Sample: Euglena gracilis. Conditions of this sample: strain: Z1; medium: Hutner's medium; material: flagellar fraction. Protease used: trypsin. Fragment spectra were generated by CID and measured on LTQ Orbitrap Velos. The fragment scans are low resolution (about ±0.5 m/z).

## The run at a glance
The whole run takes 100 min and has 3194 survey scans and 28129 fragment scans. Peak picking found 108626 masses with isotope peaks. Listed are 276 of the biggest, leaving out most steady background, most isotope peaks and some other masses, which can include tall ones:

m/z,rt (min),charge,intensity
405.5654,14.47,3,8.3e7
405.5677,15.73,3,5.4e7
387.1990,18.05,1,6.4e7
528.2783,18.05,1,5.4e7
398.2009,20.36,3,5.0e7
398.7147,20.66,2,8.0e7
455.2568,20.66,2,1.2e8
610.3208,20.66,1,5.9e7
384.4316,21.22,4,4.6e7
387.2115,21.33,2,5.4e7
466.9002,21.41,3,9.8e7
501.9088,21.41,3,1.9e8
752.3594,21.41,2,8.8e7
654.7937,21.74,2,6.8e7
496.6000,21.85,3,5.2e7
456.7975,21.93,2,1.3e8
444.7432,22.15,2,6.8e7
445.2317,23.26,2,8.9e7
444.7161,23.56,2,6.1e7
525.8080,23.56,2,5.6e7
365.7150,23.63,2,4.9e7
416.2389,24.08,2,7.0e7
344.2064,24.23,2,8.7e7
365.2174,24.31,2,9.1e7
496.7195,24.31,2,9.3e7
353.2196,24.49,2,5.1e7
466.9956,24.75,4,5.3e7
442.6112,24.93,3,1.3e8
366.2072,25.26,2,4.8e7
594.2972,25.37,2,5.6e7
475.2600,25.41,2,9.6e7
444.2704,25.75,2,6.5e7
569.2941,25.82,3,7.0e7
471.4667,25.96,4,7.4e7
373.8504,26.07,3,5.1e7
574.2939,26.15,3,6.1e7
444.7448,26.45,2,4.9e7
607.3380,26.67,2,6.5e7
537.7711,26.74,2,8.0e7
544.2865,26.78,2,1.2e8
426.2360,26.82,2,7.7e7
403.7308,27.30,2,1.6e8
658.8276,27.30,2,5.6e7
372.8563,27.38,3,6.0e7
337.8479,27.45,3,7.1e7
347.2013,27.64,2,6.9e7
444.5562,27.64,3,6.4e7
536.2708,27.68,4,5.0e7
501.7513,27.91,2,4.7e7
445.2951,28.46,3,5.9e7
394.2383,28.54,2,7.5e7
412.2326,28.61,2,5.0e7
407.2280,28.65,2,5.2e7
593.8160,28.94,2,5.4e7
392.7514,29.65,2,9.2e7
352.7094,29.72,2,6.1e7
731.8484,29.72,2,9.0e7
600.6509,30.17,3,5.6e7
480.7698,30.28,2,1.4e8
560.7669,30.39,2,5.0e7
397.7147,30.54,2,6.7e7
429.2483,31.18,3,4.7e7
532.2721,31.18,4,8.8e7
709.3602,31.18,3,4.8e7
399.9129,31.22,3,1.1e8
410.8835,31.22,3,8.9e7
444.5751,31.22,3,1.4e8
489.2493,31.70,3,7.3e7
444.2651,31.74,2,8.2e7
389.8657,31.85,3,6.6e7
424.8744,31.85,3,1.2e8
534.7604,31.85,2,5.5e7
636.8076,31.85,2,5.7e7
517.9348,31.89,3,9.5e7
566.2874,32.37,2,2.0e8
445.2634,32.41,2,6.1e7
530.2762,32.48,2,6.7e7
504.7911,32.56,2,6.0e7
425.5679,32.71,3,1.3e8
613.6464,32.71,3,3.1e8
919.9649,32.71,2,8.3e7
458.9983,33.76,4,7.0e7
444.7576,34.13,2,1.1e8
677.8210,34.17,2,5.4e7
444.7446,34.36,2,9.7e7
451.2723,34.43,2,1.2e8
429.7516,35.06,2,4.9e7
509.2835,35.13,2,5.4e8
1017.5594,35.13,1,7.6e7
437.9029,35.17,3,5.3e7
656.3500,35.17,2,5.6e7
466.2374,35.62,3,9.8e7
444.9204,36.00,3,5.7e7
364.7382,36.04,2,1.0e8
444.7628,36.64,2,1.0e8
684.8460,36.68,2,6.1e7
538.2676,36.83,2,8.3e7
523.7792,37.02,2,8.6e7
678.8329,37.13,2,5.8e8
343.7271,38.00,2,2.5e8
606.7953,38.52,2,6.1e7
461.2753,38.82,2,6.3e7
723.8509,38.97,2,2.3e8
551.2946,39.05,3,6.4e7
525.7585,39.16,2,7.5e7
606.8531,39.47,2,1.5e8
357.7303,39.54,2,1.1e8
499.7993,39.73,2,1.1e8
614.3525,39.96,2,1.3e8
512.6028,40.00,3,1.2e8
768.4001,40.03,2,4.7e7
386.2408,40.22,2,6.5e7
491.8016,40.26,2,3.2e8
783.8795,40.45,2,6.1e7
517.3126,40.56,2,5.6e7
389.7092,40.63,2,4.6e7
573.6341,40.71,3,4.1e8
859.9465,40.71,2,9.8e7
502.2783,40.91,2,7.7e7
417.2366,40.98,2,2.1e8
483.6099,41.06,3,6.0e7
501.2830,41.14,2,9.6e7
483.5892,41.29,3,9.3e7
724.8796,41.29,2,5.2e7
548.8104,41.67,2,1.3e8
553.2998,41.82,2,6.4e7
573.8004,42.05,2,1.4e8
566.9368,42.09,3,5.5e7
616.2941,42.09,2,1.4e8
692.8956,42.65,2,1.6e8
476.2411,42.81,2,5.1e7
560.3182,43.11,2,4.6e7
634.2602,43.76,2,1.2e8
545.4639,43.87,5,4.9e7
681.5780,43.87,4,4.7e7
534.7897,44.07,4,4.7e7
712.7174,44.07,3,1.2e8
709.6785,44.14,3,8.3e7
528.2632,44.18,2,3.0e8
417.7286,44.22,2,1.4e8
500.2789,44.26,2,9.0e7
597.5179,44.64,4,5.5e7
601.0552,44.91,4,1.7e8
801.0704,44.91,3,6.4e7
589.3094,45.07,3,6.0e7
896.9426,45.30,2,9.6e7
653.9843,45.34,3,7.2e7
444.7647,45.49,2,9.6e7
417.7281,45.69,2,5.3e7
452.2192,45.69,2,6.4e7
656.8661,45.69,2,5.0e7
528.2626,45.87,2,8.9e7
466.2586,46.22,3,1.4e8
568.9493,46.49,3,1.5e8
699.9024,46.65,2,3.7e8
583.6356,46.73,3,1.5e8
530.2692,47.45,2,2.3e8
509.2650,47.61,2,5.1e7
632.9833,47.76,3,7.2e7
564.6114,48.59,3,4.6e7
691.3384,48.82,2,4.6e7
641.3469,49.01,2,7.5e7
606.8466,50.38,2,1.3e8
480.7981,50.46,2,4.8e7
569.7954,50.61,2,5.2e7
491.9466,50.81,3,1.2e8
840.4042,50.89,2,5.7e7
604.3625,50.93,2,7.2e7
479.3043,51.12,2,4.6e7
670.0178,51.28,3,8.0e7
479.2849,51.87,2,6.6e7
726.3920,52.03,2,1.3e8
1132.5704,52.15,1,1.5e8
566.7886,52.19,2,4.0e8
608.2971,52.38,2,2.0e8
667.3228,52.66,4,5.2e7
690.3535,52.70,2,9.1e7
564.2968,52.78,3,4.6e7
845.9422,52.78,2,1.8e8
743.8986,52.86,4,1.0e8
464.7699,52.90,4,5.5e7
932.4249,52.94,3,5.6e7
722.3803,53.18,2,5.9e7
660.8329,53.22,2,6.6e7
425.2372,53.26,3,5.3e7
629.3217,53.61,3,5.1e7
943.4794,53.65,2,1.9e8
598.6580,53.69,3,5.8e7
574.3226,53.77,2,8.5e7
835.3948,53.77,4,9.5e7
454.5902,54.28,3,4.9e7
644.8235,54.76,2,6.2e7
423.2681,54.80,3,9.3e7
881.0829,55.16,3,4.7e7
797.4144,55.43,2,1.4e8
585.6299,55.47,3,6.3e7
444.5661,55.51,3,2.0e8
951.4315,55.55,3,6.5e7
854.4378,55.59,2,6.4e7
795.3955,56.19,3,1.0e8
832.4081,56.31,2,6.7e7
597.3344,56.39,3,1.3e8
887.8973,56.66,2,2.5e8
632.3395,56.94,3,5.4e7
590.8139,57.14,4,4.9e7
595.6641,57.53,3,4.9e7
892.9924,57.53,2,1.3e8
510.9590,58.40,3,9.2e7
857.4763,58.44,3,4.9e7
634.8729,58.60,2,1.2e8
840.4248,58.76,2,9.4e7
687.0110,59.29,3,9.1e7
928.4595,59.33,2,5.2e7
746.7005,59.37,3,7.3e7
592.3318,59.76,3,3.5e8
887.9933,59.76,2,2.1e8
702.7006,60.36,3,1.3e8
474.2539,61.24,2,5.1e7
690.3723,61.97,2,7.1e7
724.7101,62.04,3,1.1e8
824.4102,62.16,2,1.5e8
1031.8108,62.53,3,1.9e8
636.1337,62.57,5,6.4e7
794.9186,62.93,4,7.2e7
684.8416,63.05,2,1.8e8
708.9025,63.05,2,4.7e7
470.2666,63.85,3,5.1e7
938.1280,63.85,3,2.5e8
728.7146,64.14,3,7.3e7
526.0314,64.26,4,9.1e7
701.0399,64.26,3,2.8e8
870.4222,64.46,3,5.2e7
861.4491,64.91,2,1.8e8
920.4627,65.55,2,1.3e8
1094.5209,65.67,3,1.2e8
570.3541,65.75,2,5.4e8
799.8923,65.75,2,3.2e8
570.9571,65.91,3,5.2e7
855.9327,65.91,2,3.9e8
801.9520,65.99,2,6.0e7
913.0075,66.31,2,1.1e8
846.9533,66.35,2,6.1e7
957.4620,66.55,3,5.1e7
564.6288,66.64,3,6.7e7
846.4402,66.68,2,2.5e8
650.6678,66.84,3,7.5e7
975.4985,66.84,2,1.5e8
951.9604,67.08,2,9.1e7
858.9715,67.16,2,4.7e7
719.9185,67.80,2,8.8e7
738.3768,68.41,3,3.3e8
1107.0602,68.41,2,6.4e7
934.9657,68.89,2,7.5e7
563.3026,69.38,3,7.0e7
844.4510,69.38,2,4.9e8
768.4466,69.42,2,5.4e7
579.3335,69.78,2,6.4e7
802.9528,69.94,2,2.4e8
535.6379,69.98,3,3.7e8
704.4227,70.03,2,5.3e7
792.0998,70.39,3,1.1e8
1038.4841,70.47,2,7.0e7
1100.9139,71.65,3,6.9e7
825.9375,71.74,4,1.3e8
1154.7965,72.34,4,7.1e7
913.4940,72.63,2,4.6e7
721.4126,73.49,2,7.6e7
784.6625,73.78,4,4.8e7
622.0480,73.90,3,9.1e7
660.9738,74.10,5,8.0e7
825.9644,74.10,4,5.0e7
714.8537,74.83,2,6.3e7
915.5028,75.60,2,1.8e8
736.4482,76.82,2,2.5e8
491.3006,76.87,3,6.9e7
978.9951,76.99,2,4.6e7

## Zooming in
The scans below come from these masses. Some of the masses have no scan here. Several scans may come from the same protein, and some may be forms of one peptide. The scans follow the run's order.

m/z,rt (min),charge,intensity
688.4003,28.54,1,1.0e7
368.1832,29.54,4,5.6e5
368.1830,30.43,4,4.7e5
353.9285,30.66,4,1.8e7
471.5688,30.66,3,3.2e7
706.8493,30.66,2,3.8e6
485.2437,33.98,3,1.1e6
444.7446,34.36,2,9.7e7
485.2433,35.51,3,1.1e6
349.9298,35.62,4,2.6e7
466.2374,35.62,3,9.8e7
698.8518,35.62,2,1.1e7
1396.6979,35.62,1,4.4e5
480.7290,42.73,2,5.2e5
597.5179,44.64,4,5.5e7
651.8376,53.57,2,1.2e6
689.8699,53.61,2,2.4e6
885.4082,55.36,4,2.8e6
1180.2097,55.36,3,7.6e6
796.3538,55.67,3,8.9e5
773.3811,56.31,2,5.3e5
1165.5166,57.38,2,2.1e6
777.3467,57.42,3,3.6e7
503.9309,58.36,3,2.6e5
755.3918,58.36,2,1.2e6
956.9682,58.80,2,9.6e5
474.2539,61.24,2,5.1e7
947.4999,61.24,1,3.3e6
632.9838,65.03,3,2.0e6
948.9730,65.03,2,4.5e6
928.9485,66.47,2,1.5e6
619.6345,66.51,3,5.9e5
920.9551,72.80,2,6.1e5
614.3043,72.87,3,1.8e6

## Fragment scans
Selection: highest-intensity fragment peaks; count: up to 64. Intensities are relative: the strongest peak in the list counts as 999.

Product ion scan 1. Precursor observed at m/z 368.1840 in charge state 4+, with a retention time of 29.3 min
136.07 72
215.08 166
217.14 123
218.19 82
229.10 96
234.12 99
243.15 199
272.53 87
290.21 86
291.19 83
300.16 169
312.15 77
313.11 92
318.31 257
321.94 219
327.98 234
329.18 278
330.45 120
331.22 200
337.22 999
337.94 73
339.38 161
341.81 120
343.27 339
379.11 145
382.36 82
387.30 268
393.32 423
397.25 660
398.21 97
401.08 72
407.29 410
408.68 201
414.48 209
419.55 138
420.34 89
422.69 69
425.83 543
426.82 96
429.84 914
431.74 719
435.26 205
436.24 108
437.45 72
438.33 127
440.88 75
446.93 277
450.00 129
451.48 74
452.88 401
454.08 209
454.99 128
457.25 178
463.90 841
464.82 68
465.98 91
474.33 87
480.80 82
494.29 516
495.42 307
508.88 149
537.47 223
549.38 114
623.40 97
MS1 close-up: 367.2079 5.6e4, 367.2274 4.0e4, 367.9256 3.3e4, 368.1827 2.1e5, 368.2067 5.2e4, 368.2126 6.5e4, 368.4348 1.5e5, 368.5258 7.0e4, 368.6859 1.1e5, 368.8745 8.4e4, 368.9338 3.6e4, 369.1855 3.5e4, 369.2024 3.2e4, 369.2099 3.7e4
Fragment annotation:
136.07: immonium Y
229.10: b2
234.12: y2
312.15: b5-H2O²⁺
329.18: y5²⁺
397.25: y3
398.21: y3+i
407.29: b6²⁺
463.90: b7²⁺
494.29: b4
537.47: b8²⁺
ID: IDHKFD[+57.0215]LM[+15.9949]YSK
Certainty: uncertain
Other candidates: IDH[+57.0215]KFDLM[+15.9949]YSK - outside chance
Too few site-determining ions to place the modification firmly.
Protein: Tubulin alpha chain (TUBA, P33625, Euglena gracilis), if the peptide is right

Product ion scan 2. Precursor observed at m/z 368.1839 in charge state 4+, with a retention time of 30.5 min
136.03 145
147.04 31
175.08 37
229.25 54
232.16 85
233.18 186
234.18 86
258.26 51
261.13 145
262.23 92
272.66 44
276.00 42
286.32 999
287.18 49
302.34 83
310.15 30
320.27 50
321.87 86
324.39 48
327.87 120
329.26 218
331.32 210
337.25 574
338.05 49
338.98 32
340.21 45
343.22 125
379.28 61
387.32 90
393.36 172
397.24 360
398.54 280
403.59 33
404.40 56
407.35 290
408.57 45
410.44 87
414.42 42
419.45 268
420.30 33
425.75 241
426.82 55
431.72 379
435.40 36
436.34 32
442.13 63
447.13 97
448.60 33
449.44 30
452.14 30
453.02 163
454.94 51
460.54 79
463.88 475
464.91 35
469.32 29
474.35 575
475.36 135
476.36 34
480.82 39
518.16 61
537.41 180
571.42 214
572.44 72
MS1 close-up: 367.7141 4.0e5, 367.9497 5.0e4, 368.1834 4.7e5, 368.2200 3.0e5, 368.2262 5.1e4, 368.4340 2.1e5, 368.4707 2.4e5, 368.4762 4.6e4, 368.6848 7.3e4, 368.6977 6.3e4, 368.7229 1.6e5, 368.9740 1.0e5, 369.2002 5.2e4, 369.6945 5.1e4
Fragment annotation:
136.03: immonium Y
147.04: y1
229.25: b2
329.26: y5²⁺
397.24: y3
407.35: b6²⁺
463.88: b7²⁺
537.41: b8²⁺
ID: IDH[+57.0215]KFDLM[+15.9949]YSK
Certainty: outside chance
Other candidates: ID[+57.0215]HKFDLM[+15.9949]YSK - outside chance; IDHKFD[+57.0215]LM[+15.9949]YSK - outside chance; IDHK[+57.0215]FDLM[+15.9949]YSK - outside chance
Too few site-determining ions to place the modification firmly.
Protein: Tubulin alpha chain (TUBA, P33625, Euglena gracilis), if the peptide is right

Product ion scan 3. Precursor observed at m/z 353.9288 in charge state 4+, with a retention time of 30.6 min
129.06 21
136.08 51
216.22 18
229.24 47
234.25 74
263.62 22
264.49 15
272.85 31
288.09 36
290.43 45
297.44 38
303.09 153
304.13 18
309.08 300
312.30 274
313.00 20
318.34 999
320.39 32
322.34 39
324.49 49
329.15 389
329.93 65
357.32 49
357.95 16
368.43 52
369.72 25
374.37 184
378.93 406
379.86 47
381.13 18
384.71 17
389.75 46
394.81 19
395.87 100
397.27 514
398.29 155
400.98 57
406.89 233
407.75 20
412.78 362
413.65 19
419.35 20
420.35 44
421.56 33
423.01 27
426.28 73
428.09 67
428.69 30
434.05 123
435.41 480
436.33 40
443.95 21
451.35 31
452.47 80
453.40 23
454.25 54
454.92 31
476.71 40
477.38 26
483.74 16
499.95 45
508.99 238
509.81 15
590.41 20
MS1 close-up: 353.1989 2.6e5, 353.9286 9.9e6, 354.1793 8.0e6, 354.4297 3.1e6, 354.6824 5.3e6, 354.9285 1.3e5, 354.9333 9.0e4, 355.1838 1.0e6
Fragment annotation:
136.08: immonium Y
229.24: b2
234.25: y2
312.30: b5-H2O²⁺
329.15: y5²⁺
378.93: b6²⁺
395.87: y9³⁺
397.27: y3
398.29: y3+i
434.05: y10³⁺
435.41: b7²⁺
508.99: b8²⁺
ID: IDHKFDLM[+15.9949]YSK
Certainty: secure
Protein: Tubulin alpha chain (TUBA, P33625, Euglena gracilis)

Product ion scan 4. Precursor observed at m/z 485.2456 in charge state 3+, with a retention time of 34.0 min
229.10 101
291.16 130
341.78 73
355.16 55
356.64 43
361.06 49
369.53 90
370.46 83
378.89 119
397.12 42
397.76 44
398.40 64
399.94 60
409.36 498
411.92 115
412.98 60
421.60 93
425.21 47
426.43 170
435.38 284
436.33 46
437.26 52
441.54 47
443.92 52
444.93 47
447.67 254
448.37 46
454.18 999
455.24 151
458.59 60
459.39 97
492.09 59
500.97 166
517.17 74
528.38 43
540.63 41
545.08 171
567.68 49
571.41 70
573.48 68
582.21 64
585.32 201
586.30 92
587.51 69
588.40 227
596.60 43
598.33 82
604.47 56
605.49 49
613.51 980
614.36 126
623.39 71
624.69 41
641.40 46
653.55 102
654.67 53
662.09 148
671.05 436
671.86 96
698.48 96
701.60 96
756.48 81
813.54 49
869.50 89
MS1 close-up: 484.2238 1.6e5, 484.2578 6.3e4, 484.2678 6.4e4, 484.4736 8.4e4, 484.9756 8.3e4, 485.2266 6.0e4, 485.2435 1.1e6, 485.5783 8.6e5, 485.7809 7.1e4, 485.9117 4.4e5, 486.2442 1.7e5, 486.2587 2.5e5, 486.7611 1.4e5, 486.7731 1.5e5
Fragment annotation: no assignments
ID: unknown

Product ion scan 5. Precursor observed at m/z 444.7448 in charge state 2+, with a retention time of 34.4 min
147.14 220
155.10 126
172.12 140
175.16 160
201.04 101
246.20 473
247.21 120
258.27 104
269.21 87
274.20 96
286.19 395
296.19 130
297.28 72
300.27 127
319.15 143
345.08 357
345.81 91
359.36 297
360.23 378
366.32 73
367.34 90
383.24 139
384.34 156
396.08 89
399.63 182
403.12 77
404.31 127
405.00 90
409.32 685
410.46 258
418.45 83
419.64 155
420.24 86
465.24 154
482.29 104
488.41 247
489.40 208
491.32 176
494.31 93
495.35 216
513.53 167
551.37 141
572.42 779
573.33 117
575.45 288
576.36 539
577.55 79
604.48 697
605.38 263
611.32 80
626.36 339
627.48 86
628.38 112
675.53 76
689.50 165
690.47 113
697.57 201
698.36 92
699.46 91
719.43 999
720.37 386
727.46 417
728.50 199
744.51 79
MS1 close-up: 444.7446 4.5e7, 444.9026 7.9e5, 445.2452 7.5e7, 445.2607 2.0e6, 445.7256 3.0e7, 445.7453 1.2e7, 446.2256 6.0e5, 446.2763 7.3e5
Fragment annotation: no assignments
ID: unidentified

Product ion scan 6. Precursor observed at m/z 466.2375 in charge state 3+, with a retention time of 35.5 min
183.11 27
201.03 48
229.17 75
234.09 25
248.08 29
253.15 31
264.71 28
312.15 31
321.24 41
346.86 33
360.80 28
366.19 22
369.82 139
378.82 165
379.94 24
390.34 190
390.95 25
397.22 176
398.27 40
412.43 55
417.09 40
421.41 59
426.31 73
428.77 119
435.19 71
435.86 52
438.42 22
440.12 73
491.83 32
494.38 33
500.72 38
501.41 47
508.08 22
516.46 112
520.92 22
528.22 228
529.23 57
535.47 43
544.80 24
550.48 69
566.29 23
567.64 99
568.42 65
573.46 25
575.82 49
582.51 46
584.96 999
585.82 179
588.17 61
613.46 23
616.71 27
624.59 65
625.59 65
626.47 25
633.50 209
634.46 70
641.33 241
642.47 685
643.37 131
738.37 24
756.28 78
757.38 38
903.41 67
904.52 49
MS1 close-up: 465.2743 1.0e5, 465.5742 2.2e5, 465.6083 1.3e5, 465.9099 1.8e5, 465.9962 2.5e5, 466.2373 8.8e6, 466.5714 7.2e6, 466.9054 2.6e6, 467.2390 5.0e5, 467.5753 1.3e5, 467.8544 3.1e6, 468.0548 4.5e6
Against scan 3, this peptide measures about 16.00 Da lighter. Recurring here: that scan's b2, b7²⁺, y2 and y3. Shifted by that mass, divided by the ion's charge: scan 3's b8²⁺ to 500.72, y9³⁺ to 390.34, y10³⁺ to 428.77.
Fragment annotation:
229.17: b2
234.09: y2
366.19: b3
369.82: b6-H2O²⁺ or y6-H2O²⁺
378.82: y6²⁺ or b6²⁺
390.34: y9³⁺
397.22: y3
398.27: y3+i
428.77: y10³⁺
435.19: b7²⁺
494.38: b4
500.72: b8²⁺
516.46: y8²⁺
528.22: y4
529.23: y4+i
584.96: y9²⁺
633.50: y10-H2O²⁺
641.33: y5 or b5
642.47: y10²⁺
903.41: y7
904.52: y7+i
ID: IDHKFDLMYSK
Certainty: secure
Protein: Tubulin alpha chain (TUBA, P33625, Euglena gracilis)

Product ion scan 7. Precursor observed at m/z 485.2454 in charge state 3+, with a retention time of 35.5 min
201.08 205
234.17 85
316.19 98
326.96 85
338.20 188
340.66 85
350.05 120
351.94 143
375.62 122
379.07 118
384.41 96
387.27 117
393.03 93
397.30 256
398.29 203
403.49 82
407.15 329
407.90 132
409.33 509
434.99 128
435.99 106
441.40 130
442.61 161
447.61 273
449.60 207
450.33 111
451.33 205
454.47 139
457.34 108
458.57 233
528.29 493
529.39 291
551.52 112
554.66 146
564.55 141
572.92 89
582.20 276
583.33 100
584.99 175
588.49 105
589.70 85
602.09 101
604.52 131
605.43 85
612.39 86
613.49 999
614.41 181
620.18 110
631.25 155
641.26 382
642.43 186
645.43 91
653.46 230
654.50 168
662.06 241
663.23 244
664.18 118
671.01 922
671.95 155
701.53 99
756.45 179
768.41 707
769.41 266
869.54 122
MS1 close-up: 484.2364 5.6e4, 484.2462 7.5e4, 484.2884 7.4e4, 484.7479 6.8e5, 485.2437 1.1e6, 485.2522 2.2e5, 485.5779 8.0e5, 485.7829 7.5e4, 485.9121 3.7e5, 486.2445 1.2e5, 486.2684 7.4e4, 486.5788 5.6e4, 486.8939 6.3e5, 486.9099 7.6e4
Fragment annotation:
201.08: a2
234.17: y2
350.05: b5²⁺
397.30: y3
407.15: b6²⁺
409.33: y9³⁺
528.29: y4
613.49: y9²⁺
641.26: y5
642.43: y5+i
671.01: y10²⁺
756.45: y6
ID: IDH[+57.0215]KFDLMYSK
Certainty: uncertain
Other candidates: ID[+57.0215]HKFDLMYSK - outside chance; IDHK[+57.0215]FDLMYSK - outside chance
Too few site-determining ions to place the modification firmly.
Protein: Tubulin alpha chain (TUBA, P33625, Euglena gracilis), if the peptide is right

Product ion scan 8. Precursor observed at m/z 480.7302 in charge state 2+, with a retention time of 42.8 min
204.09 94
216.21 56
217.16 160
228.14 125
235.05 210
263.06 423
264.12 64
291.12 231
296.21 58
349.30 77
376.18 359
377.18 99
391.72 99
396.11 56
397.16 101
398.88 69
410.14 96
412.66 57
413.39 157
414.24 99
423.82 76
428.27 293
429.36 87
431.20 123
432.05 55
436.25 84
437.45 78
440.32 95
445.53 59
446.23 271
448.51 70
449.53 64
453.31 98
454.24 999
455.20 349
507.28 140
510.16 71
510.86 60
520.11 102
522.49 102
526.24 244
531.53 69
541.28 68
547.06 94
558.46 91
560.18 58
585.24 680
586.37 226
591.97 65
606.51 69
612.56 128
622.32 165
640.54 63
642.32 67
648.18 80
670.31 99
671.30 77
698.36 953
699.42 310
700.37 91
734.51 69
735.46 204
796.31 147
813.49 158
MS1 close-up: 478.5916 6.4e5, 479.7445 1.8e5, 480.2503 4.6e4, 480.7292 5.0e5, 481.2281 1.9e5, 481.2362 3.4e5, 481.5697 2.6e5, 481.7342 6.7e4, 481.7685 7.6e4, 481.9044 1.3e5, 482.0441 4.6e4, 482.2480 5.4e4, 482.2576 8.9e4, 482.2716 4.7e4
Fragment annotation: no assignments
ID: unassigned

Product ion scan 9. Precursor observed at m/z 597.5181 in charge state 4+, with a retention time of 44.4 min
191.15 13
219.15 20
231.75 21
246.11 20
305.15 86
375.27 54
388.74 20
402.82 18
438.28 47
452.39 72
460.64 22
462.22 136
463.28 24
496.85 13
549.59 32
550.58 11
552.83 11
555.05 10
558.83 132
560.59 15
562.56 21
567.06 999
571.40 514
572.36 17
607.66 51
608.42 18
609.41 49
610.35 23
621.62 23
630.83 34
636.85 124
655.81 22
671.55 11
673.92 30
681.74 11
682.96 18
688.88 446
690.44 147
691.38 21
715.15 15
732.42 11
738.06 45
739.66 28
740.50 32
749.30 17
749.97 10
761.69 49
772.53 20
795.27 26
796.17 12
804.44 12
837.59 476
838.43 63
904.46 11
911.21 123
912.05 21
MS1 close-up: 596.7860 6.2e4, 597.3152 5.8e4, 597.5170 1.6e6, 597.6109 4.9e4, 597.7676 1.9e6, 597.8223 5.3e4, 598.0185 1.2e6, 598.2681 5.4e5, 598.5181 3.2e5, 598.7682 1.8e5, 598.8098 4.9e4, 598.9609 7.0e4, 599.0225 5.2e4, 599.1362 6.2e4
Fragment annotation:
231.75: y4²⁺
246.11: y2
305.15: y5²⁺
375.27: y3
452.39: b7²⁺
462.22: y4
463.28: y4+i
609.41: y5
610.35: y5+i
795.27: y7
796.17: y7+i
ID: AFVHWYVGE[+57.0215]GMEEGEFSEAR
Certainty: outside chance
Other candidates: AFVHWYVGEGME[+57.0215]EGEFSEAR - outside chance; AFVHWYVGEGM[+57.0215]EEGEFSEAR - outside chance
Too few site-determining ions to place the modification firmly.
Protein: Tubulin alpha chain (TUBA, P33625, Euglena gracilis), if the peptide is right

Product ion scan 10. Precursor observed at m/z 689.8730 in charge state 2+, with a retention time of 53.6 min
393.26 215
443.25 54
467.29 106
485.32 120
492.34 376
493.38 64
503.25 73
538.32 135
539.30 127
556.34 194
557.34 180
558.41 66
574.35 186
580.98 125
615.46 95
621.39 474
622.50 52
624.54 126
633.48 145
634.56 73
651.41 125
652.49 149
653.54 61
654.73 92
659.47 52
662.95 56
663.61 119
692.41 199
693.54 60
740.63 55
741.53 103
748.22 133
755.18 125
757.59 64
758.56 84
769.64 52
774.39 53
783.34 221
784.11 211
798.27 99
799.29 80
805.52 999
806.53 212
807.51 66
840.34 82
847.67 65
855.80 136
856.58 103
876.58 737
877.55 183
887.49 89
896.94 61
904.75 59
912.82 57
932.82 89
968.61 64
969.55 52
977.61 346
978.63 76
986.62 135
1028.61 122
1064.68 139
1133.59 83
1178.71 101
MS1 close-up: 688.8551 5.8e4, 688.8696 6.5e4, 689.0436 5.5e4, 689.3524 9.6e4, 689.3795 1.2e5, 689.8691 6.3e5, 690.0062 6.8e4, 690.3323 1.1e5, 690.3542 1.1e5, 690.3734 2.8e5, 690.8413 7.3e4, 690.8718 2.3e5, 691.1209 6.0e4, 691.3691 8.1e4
Fragment annotation:
393.26: y3
485.32: b5-H2O
492.34: y4
493.38: y4+i
503.25: b5
556.34: b6-H2O
574.35: b6
621.39: y5
622.50: y5+i
633.48: y12²⁺
659.47: a7
692.41: y6
693.54: y6+i
741.53: b8-NH3
758.56: b8
805.52: y7
806.53: y7+i
876.58: y8
877.55: y8+i
887.49: b9
968.61: b10-H2O
977.61: y9
978.63: y9+i
986.62: b10
1064.68: y10
1133.59: b11
1178.71: y11
ID: ISNSTAIAEVFAR
Certainty: secure
Protein: Tubulin alpha chain (TUBA, P33625, Euglena gracilis)

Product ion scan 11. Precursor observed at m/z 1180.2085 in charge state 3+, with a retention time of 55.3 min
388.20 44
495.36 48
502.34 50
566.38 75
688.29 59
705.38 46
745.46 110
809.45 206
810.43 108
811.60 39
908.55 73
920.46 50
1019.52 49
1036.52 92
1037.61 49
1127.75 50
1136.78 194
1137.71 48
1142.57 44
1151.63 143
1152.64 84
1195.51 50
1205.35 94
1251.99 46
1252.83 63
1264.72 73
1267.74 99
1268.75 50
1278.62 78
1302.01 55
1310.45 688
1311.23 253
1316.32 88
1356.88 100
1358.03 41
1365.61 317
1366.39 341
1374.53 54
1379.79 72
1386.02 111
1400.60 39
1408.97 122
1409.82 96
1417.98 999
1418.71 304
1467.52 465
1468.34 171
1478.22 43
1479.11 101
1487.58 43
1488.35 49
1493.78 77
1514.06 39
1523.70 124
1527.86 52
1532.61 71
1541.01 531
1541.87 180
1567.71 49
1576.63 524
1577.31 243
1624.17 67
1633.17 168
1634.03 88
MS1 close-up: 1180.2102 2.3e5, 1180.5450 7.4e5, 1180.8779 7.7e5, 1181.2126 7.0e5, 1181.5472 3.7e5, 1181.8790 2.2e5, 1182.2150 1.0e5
Fragment annotation:
388.20: b3
495.36: y5
566.38: y6
688.29: b6-NH3
705.38: b6
809.45: y9
810.43: y9+i
908.55: y10
920.46: b8
1019.52: y11-NH3
1036.52: y11
1037.61: y11+i
1127.75: y21-H2O²⁺
1136.78: y21²⁺
1151.63: y12
1152.64: y12+i
1205.35: y22²⁺
1264.72: y13
1267.74: b11
1268.75: b11+i
1310.45: y24²⁺
1316.32: b22²⁺
1356.88: b23-H2O²⁺
1365.61: b23²⁺
1374.53: y25²⁺
1379.79: y14
1408.97: y26-H2O²⁺
1417.98: y26²⁺
1467.52: y27²⁺
1478.22: b26-H2O²⁺
1487.58: b26²⁺
1493.78: y15
1527.86: b13
1541.01: y28²⁺
1576.63: y29²⁺
1633.17: y30²⁺
ID: NC[+57.0215]IAFVSQPLHPYTC[+57.0215]QENDIDQVGSVAGGSM[+15.9949]K
Certainty: secure
Protein: Alpha-type IP39 (a-IP39, Q65Z39, Euglena gracilis)

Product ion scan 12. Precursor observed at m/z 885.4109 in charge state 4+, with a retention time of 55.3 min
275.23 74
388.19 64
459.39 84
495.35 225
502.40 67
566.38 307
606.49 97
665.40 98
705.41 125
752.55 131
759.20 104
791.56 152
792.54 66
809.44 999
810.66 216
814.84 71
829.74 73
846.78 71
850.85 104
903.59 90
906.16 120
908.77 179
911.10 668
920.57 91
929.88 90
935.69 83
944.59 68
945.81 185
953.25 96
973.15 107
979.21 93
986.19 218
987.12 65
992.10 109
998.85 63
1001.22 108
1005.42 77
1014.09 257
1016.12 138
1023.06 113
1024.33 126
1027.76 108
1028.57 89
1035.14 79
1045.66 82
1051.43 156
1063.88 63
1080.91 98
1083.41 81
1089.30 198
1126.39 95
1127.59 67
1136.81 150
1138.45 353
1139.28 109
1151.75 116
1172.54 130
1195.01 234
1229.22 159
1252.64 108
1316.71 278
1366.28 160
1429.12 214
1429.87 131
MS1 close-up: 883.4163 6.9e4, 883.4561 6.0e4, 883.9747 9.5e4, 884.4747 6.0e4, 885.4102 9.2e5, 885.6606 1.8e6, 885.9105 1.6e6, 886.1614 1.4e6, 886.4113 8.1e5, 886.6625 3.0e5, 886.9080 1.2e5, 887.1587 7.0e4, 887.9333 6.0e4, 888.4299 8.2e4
Same neutral mass as scan 11, in a different charge state and at about the same time. Recurring here: that scan's b3, b6, b8, y5, y6, y9, y12 and y21²⁺.
Fragment annotation:
275.23: b2
388.19: b3
459.39: b4
495.35: y5
566.38: y6
606.49: b5
665.40: y7
705.41: b6
752.55: y8
791.56: y9-H2O
809.44: y9
903.59: b8-NH3
920.57: b8
945.81: y26³⁺
1027.76: y28³⁺
1051.43: y29³⁺
1080.91: b18²⁺
1089.30: y30³⁺
1136.81: y21²⁺
1138.45: b19²⁺
1151.75: y12
1195.01: b20²⁺
ID: NC[+57.0215]IAFVSQPLHPYTC[+57.0215]QENDIDQVGSVAGGSM[+15.9949]K
Certainty: secure
Protein: Alpha-type IP39 (a-IP39, Q65Z39, Euglena gracilis)

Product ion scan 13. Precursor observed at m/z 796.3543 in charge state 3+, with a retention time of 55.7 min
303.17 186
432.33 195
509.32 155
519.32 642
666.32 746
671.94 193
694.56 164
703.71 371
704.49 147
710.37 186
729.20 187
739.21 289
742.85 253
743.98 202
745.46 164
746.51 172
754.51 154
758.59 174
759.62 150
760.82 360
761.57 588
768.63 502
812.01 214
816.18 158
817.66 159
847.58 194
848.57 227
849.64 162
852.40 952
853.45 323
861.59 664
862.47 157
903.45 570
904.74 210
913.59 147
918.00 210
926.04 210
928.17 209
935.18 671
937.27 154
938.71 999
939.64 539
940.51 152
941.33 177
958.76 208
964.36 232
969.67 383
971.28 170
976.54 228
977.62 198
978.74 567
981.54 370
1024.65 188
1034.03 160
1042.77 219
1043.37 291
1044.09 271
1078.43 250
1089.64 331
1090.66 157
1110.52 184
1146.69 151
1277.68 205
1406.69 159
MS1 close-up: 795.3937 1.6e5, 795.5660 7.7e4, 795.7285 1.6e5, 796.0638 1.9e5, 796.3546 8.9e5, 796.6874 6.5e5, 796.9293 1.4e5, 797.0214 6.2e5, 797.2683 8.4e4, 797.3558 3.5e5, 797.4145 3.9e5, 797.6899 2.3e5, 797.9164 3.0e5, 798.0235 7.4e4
Fragment annotation: no assignments
ID: unassigned

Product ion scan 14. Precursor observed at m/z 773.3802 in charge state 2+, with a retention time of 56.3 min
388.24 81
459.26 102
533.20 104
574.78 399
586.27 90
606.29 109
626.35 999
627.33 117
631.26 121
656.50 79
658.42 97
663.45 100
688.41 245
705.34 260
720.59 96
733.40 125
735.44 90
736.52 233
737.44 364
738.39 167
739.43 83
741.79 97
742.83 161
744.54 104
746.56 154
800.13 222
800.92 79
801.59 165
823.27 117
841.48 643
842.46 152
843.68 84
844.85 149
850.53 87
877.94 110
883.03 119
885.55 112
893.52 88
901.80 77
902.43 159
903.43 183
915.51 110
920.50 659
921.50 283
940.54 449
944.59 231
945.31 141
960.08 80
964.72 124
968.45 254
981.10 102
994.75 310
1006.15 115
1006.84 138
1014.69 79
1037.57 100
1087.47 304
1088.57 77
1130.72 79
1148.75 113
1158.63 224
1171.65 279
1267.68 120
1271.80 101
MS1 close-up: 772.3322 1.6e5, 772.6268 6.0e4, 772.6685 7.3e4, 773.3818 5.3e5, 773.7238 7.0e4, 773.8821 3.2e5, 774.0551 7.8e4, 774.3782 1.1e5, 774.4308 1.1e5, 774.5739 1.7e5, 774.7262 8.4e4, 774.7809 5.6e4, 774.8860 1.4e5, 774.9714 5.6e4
Compared with scan 11, the neutral mass is about 1992.86 Da lighter. The peaks in common include that scan's b3, b6, b8 and b11.
Fragment annotation:
388.24: b3
459.26: b4
606.29: b5
626.35: y5
627.33: y5+i
688.41: b6-NH3
705.34: b6
737.44: y6-NH3
738.39: y6-NH3+i
841.48: y7
842.46: y7+i
902.43: b8-H2O
903.43: b8-NH3
920.50: b8
921.50: b8+i
940.54: y8
1087.47: y9
1088.57: y9+i
1130.72: b10
1158.63: y10
1267.68: b11
1271.80: y11
ID: NC[+57.0215]IAFVSQPLHPY
Certainty: secure
Protein: Alpha-type IP39 (a-IP39, Q65Z39, Euglena gracilis)

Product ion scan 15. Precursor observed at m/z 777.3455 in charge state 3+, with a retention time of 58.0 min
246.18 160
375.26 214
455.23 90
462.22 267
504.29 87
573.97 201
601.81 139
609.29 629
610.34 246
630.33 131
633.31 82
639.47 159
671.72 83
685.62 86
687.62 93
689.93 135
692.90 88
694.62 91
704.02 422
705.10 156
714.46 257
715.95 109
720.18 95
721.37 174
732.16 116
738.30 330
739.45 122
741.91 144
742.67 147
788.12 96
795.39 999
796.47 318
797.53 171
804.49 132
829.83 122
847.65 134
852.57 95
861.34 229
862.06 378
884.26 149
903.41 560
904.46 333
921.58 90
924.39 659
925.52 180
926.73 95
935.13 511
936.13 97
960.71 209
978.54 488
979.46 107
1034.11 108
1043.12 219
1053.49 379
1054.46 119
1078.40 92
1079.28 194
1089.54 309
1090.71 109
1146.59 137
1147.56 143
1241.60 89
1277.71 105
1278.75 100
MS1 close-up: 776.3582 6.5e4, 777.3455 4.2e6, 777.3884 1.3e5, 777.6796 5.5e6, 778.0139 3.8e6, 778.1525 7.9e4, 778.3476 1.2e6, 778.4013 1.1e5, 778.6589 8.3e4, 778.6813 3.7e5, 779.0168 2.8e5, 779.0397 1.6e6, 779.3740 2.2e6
Fragment annotation:
246.18: y2
375.26: y3
455.23: b4
462.22: y4
573.97: b10²⁺
609.29: y5
610.34: y5+i
630.33: b11-H2O²⁺
639.47: b11²⁺
704.02: b12²⁺
714.46: y13²⁺
738.30: y6
739.45: y6+i
795.39: y7
796.47: y7+i
804.49: b6
852.57: b15-H2O²⁺
861.34: b15²⁺
903.41: b7
904.46: b7+i
924.39: y8
925.52: y8+i
935.13: b16²⁺
978.54: b17²⁺
1034.11: b18-H2O²⁺
1043.12: b18²⁺
1053.49: y9
1054.46: y9+i
1078.40: b19²⁺
1089.54: b9
1090.71: b9+i
1146.59: b10
1241.60: y11
1277.71: b11
1278.75: b11+i
ID: AFVHWYVGEGMEEGEFSEAR
Certainty: secure
Protein: Tubulin alpha chain (TUBA, P33625, Euglena gracilis)

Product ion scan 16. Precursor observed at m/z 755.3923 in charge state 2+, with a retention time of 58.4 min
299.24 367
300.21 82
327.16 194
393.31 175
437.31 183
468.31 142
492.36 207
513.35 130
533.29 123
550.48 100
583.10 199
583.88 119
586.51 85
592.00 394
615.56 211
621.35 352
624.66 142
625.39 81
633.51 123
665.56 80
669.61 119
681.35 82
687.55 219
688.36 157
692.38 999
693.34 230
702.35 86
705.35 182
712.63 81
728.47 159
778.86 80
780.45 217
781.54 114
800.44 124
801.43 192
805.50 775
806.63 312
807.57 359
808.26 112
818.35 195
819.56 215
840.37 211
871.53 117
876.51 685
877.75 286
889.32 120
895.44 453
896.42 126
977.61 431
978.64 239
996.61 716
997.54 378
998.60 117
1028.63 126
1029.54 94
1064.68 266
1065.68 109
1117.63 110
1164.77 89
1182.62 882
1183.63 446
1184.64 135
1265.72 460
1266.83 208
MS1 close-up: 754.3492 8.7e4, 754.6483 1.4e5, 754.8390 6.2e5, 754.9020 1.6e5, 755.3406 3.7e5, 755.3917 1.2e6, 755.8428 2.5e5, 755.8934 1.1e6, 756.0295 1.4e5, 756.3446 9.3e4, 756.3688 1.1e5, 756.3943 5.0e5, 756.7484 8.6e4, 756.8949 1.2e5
Against scan 10, the neutral mass is about 131.04 Da heavier. Shared peaks include scan 10's y4, y5, y6, y7, y8, y9, y10 and y12²⁺. Shifted by that mass: that scan's b6 to 705.35 (b7 here), b10 to 1117.63 (b11 here).
Fragment annotation:
393.31: y3
492.36: y4
533.29: b5
621.35: y5
633.51: y12²⁺
692.38: y6
693.34: y6+i
705.35: b7
800.44: b8-H2O
801.43: b8-NH3
805.50: y7
806.63: y7+i
818.35: b8
871.53: b9-H2O
876.51: y8
977.61: y9
978.64: y9+i
1064.68: y10
1065.68: y10+i
1117.63: b11
1265.72: y12
1266.83: y12+i
ID: MISNSTAIAEVFAR
Certainty: secure
Protein: Tubulin alpha chain (TUBA, P33625, Euglena gracilis)

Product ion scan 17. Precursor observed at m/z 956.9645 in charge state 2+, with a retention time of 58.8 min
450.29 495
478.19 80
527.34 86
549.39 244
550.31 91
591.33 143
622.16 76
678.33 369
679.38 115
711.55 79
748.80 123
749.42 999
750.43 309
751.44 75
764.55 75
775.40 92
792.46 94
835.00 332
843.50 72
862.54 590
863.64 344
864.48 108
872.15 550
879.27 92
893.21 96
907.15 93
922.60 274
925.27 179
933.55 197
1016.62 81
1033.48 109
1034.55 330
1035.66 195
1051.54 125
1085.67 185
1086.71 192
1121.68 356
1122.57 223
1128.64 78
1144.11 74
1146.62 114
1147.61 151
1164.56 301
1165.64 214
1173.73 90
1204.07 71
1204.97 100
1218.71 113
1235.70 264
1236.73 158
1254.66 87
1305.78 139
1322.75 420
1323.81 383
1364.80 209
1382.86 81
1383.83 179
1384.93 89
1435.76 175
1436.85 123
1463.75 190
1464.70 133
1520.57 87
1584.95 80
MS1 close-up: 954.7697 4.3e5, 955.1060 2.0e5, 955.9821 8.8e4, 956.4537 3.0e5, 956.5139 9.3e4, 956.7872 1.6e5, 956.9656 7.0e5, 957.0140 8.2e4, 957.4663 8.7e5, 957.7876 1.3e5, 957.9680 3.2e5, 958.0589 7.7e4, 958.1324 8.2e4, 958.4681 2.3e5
Fragment annotation: no assignments
ID: not identified

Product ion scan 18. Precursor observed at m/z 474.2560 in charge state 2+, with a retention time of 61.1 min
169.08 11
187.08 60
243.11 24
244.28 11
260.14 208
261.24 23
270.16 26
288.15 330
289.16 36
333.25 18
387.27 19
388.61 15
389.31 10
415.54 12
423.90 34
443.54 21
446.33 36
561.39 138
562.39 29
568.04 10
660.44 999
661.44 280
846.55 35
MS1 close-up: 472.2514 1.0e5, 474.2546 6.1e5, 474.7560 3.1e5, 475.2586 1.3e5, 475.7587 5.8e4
Fragment annotation:
260.14: a2
270.16: b2-H2O
288.15: b2
333.25: y2
387.27: b3
423.90: y6²⁺
446.33: y3
561.39: y4
562.39: y4+i
660.44: y5
661.44: y5+i
846.55: y6
ID: TWVDLWK
Certainty: secure
Protein: Alpha-type IP39 (a-IP39, Q65Z39, Euglena gracilis)

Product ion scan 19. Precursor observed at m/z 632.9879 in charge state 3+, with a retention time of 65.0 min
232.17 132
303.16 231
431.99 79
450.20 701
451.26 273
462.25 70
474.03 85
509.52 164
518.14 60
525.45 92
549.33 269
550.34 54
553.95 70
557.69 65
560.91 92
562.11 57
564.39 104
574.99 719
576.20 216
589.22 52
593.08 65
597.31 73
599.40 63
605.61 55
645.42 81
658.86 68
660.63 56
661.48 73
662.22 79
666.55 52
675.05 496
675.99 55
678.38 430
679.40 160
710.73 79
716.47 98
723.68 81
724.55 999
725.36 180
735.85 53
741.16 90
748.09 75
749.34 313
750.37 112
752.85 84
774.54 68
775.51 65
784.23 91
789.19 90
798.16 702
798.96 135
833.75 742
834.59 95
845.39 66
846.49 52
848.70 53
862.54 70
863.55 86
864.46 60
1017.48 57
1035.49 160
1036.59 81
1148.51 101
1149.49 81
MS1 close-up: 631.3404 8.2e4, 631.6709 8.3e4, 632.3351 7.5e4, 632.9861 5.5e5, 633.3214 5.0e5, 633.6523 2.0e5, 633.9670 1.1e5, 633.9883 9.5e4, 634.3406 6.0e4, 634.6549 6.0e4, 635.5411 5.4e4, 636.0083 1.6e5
Fragment annotation: no assignments
ID: not identified

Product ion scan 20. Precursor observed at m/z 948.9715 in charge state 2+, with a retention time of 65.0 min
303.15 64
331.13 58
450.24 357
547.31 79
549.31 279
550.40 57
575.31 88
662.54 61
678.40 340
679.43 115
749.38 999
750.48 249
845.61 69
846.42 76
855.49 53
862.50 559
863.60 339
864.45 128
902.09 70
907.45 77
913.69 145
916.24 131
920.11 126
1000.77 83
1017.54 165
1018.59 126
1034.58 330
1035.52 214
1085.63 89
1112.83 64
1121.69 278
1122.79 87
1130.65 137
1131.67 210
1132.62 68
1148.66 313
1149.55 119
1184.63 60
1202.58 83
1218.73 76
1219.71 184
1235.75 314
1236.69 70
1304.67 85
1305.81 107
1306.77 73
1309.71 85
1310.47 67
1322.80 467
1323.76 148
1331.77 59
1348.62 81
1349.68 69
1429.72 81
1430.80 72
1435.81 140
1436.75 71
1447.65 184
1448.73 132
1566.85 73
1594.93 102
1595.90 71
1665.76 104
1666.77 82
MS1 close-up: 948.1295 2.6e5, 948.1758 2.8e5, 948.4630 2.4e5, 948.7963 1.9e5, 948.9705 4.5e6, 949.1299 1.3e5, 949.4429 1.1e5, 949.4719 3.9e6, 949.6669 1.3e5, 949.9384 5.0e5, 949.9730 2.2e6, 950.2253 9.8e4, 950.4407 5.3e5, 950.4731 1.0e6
Fragment annotation: no assignments
ID: not identified

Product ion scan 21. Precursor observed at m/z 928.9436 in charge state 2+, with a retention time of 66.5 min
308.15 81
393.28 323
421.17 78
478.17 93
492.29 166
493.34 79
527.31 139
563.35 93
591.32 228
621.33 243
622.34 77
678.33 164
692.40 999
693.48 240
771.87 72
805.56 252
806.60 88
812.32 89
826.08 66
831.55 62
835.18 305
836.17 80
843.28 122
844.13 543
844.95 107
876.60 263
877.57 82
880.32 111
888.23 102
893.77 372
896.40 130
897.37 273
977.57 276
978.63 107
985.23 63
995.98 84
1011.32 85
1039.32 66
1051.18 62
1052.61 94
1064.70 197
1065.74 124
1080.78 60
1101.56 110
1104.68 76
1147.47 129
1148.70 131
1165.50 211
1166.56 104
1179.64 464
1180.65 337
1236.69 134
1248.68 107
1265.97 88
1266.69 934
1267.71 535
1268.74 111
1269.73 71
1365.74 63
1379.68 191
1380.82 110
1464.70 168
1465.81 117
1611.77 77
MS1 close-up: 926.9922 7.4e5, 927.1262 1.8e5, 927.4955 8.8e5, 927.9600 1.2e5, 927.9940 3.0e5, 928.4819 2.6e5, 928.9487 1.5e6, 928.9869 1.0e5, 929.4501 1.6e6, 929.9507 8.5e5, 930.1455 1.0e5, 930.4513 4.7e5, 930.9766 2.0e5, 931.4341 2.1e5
Compared with scan 16, the neutral mass is about 347.10 Da heavier. The peaks in common include scan 16's y3, y4, y5, y6, y7, y8, y9 and y10. Moved by the same mass: scan 16's b5 to 880.32 (b8 here), b7 to 1052.61 (b10 here), b8 to 1165.50 (b11 here), b11 to 1464.70 (b14 here).
Fragment annotation:
393.28: y3
478.17: b4
492.29: y4
563.35: a5
591.32: b5
621.33: y5
622.34: y5+i
678.33: b6
692.40: y6
693.48: y6+i
805.56: y7
806.60: y7+i
844.13: y15²⁺
876.60: y8
877.57: y8+i
880.32: b8
893.77: y16²⁺
977.57: y9
978.63: y9+i
1052.61: b10
1064.70: y10
1065.74: y10+i
1147.47: b11-H2O
1165.50: b11
1166.56: b11+i
1179.64: y11
1180.65: y11+i
1236.69: b12
1248.68: y12-H2O
1266.69: y12
1267.71: y12+i
1365.74: b13
1379.68: y13
1380.82: y13+i
1464.70: b14
1465.81: b14+i
1611.77: b15
ID: AVC[+57.0215]M[+15.9949]ISN[+0.9840]STAIAEVFAR
Certainty: secure
Protein: Tubulin alpha chain (TUBA, P33625, Euglena gracilis)

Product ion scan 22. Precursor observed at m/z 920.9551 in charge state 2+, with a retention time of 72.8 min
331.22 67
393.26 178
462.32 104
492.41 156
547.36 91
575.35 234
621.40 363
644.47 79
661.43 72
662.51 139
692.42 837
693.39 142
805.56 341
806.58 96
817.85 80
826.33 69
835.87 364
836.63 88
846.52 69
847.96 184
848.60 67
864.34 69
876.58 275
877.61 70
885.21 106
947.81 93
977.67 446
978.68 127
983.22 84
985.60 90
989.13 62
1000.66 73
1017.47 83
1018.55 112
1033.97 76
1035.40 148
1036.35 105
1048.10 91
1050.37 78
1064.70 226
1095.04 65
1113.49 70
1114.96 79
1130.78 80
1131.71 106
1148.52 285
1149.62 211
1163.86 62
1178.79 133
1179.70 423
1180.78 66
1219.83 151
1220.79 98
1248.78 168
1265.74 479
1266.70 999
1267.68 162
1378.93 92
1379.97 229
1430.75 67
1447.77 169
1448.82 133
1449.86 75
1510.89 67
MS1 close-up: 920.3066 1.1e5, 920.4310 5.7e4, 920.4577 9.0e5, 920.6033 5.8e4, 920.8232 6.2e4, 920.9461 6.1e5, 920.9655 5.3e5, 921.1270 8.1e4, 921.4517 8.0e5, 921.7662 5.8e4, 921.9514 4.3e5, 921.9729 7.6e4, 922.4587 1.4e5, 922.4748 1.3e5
Compared with scan 21, the neutral mass is about 15.98 Da lighter. Shared peaks include that scan's y5, y6, y7, y8, y9, y10, y11 and y12. Shifted by that mass: that scan's b4 to 462.32, b5 to 575.35, b6 to 662.51, b8 to 864.34, b14 to 1448.82.
Fragment annotation:
331.22: b3
393.26: y3
462.32: b4
492.41: y4
547.36: a5
575.35: b5
621.40: y5
644.47: b6-H2O
662.51: b6
692.42: y6
693.39: y6+i
805.56: y7
806.58: y7+i
835.87: y15²⁺
846.52: b8-H2O
864.34: b8
876.58: y8
877.61: y8+i
977.67: y9
978.68: y9+i
1018.55: b10-H2O
1064.70: y10
1179.70: y11
1180.78: y11+i
1248.78: y12-H2O
1266.70: y12
1267.68: y12+i
1430.75: b14-H2O
1448.82: b14
1449.86: b14+i
1510.89: y14
ID: AVC[+57.0215]MISN[+0.9840]STAIAEVFAR
Certainty: probable
Protein: Tubulin alpha chain (TUBA, P33625, Euglena gracilis)

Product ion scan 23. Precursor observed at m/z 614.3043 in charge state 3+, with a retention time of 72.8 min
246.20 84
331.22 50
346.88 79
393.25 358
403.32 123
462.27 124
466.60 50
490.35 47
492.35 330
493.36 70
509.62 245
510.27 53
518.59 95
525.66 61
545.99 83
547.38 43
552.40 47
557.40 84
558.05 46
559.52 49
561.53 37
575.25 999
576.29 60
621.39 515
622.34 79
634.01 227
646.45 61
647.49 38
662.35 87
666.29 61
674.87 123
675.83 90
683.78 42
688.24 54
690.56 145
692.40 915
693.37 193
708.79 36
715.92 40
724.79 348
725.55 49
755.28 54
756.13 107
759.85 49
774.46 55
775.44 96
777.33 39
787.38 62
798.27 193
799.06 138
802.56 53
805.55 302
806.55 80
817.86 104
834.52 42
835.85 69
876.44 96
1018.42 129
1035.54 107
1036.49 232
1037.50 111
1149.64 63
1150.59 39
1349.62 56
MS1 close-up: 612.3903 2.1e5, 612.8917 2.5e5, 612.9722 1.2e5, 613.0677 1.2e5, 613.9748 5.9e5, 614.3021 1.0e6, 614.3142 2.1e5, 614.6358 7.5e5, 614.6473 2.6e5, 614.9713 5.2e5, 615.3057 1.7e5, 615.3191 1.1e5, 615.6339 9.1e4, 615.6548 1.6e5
Same neutral mass as scan 22, at another charge and at about the same time. Recurring here: scan 22's b4, b6, y3, y4, y5, y6, y7 and y15²⁺.
Fragment annotation:
246.20: y2
331.22: b3
346.88: y6²⁺
393.25: y3
403.32: y7²⁺
462.27: b4
492.35: y4
493.36: y4+i
518.59: b10²⁺
557.40: b5-H2O
575.25: b5 or b11²⁺
621.39: y5
622.34: y5+i
634.01: y12²⁺
662.35: b6
690.56: y13²⁺
692.40: y6
693.37: y6+i
715.92: b14-H2O²⁺
724.79: b14²⁺
756.13: y14²⁺
777.33: b7
798.27: b15²⁺
805.55: y7
806.55: y7+i
835.85: y15²⁺
876.44: y8 or y16-H2O²⁺
1018.42: b10-H2O
1036.49: b10
1037.50: b10+i
1149.64: b11
1150.59: b11+i
1349.62: b13
ID: AVC[+57.0215]MISN[+0.9840]STAIAEVFAR
Certainty: probable
Protein: Tubulin alpha chain (TUBA, P33625, Euglena gracilis)

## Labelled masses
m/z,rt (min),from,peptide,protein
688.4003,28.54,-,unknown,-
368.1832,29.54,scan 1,IDHKFD[+57.0215]LM[+15.9949]YSK (uncertain),"TUBA, if the peptide is right"
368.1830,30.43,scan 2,IDH[+57.0215]KFDLM[+15.9949]YSK (only a guess),"TUBA, if the peptide is right"
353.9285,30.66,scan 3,IDHKFDLM[+15.9949]YSK,TUBA
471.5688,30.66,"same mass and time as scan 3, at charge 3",IDHKFDLM[+15.9949]YSK,TUBA
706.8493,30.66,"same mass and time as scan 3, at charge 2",IDHKFDLM[+15.9949]YSK,TUBA
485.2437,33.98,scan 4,unknown,-
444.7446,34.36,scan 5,unknown,-
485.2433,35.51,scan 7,IDH[+57.0215]KFDLMYSK (only a guess),"TUBA, if the peptide is right"
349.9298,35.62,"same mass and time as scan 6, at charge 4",IDHKFDLMYSK,TUBA
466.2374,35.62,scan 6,IDHKFDLMYSK,TUBA
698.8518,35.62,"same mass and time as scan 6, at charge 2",IDHKFDLMYSK,TUBA
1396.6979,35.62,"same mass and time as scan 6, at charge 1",IDHKFDLMYSK,TUBA
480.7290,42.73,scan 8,unknown,-
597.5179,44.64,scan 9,AFVHWYVGE[+57.0215]GMEEGEFSEAR (only a guess),"TUBA, if the peptide is right"
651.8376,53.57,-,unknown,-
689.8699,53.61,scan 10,ISNSTAIAEVFAR,TUBA
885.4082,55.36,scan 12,NC[+57.0215]IAFVSQPLHPYTC[+57.0215]QENDIDQVGSVAGGSM[+15.9949]K,a-IP39
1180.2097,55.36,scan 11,NC[+57.0215]IAFVSQPLHPYTC[+57.0215]QENDIDQVGSVAGGSM[+15.9949]K,a-IP39
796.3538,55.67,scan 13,unknown,-
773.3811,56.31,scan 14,NC[+57.0215]IAFVSQPLHPY,a-IP39
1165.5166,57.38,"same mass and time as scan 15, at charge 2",AFVHWYVGEGMEEGEFSEAR,TUBA
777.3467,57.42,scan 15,AFVHWYVGEGMEEGEFSEAR,TUBA
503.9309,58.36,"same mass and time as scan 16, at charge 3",MISNSTAIAEVFAR,TUBA
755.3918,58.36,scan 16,MISNSTAIAEVFAR,TUBA
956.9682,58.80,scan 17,unknown,-
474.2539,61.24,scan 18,TWVDLWK,a-IP39
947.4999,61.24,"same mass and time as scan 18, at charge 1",TWVDLWK,a-IP39
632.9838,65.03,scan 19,unknown,-
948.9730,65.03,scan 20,unknown,-
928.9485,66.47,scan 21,AVC[+57.0215]M[+15.9949]ISN[+0.9840]STAIAEVFAR,TUBA
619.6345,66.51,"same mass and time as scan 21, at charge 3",AVC[+57.0215]M[+15.9949]ISN[+0.9840]STAIAEVFAR,TUBA
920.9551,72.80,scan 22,AVC[+57.0215]MISN[+0.9840]STAIAEVFAR,TUBA
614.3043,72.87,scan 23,AVC[+57.0215]MISN[+0.9840]STAIAEVFAR,TUBA

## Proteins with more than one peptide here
- Scans 3, 6, 10, 15, 16, 21, 22 and 23: 5 peptides of Tubulin alpha chain (TUBA, P33625, Euglena gracilis). These scans cover residues 374-401 and 403-422 of its 451 residues. Scans 1, 2, 7 and 9 may belong here too.
- Scans 11, 12, 14 and 18: 3 peptides of Alpha-type IP39 (a-IP39, Q65Z39, Euglena gracilis). These scans cover residues 49-87 of its 263 residues.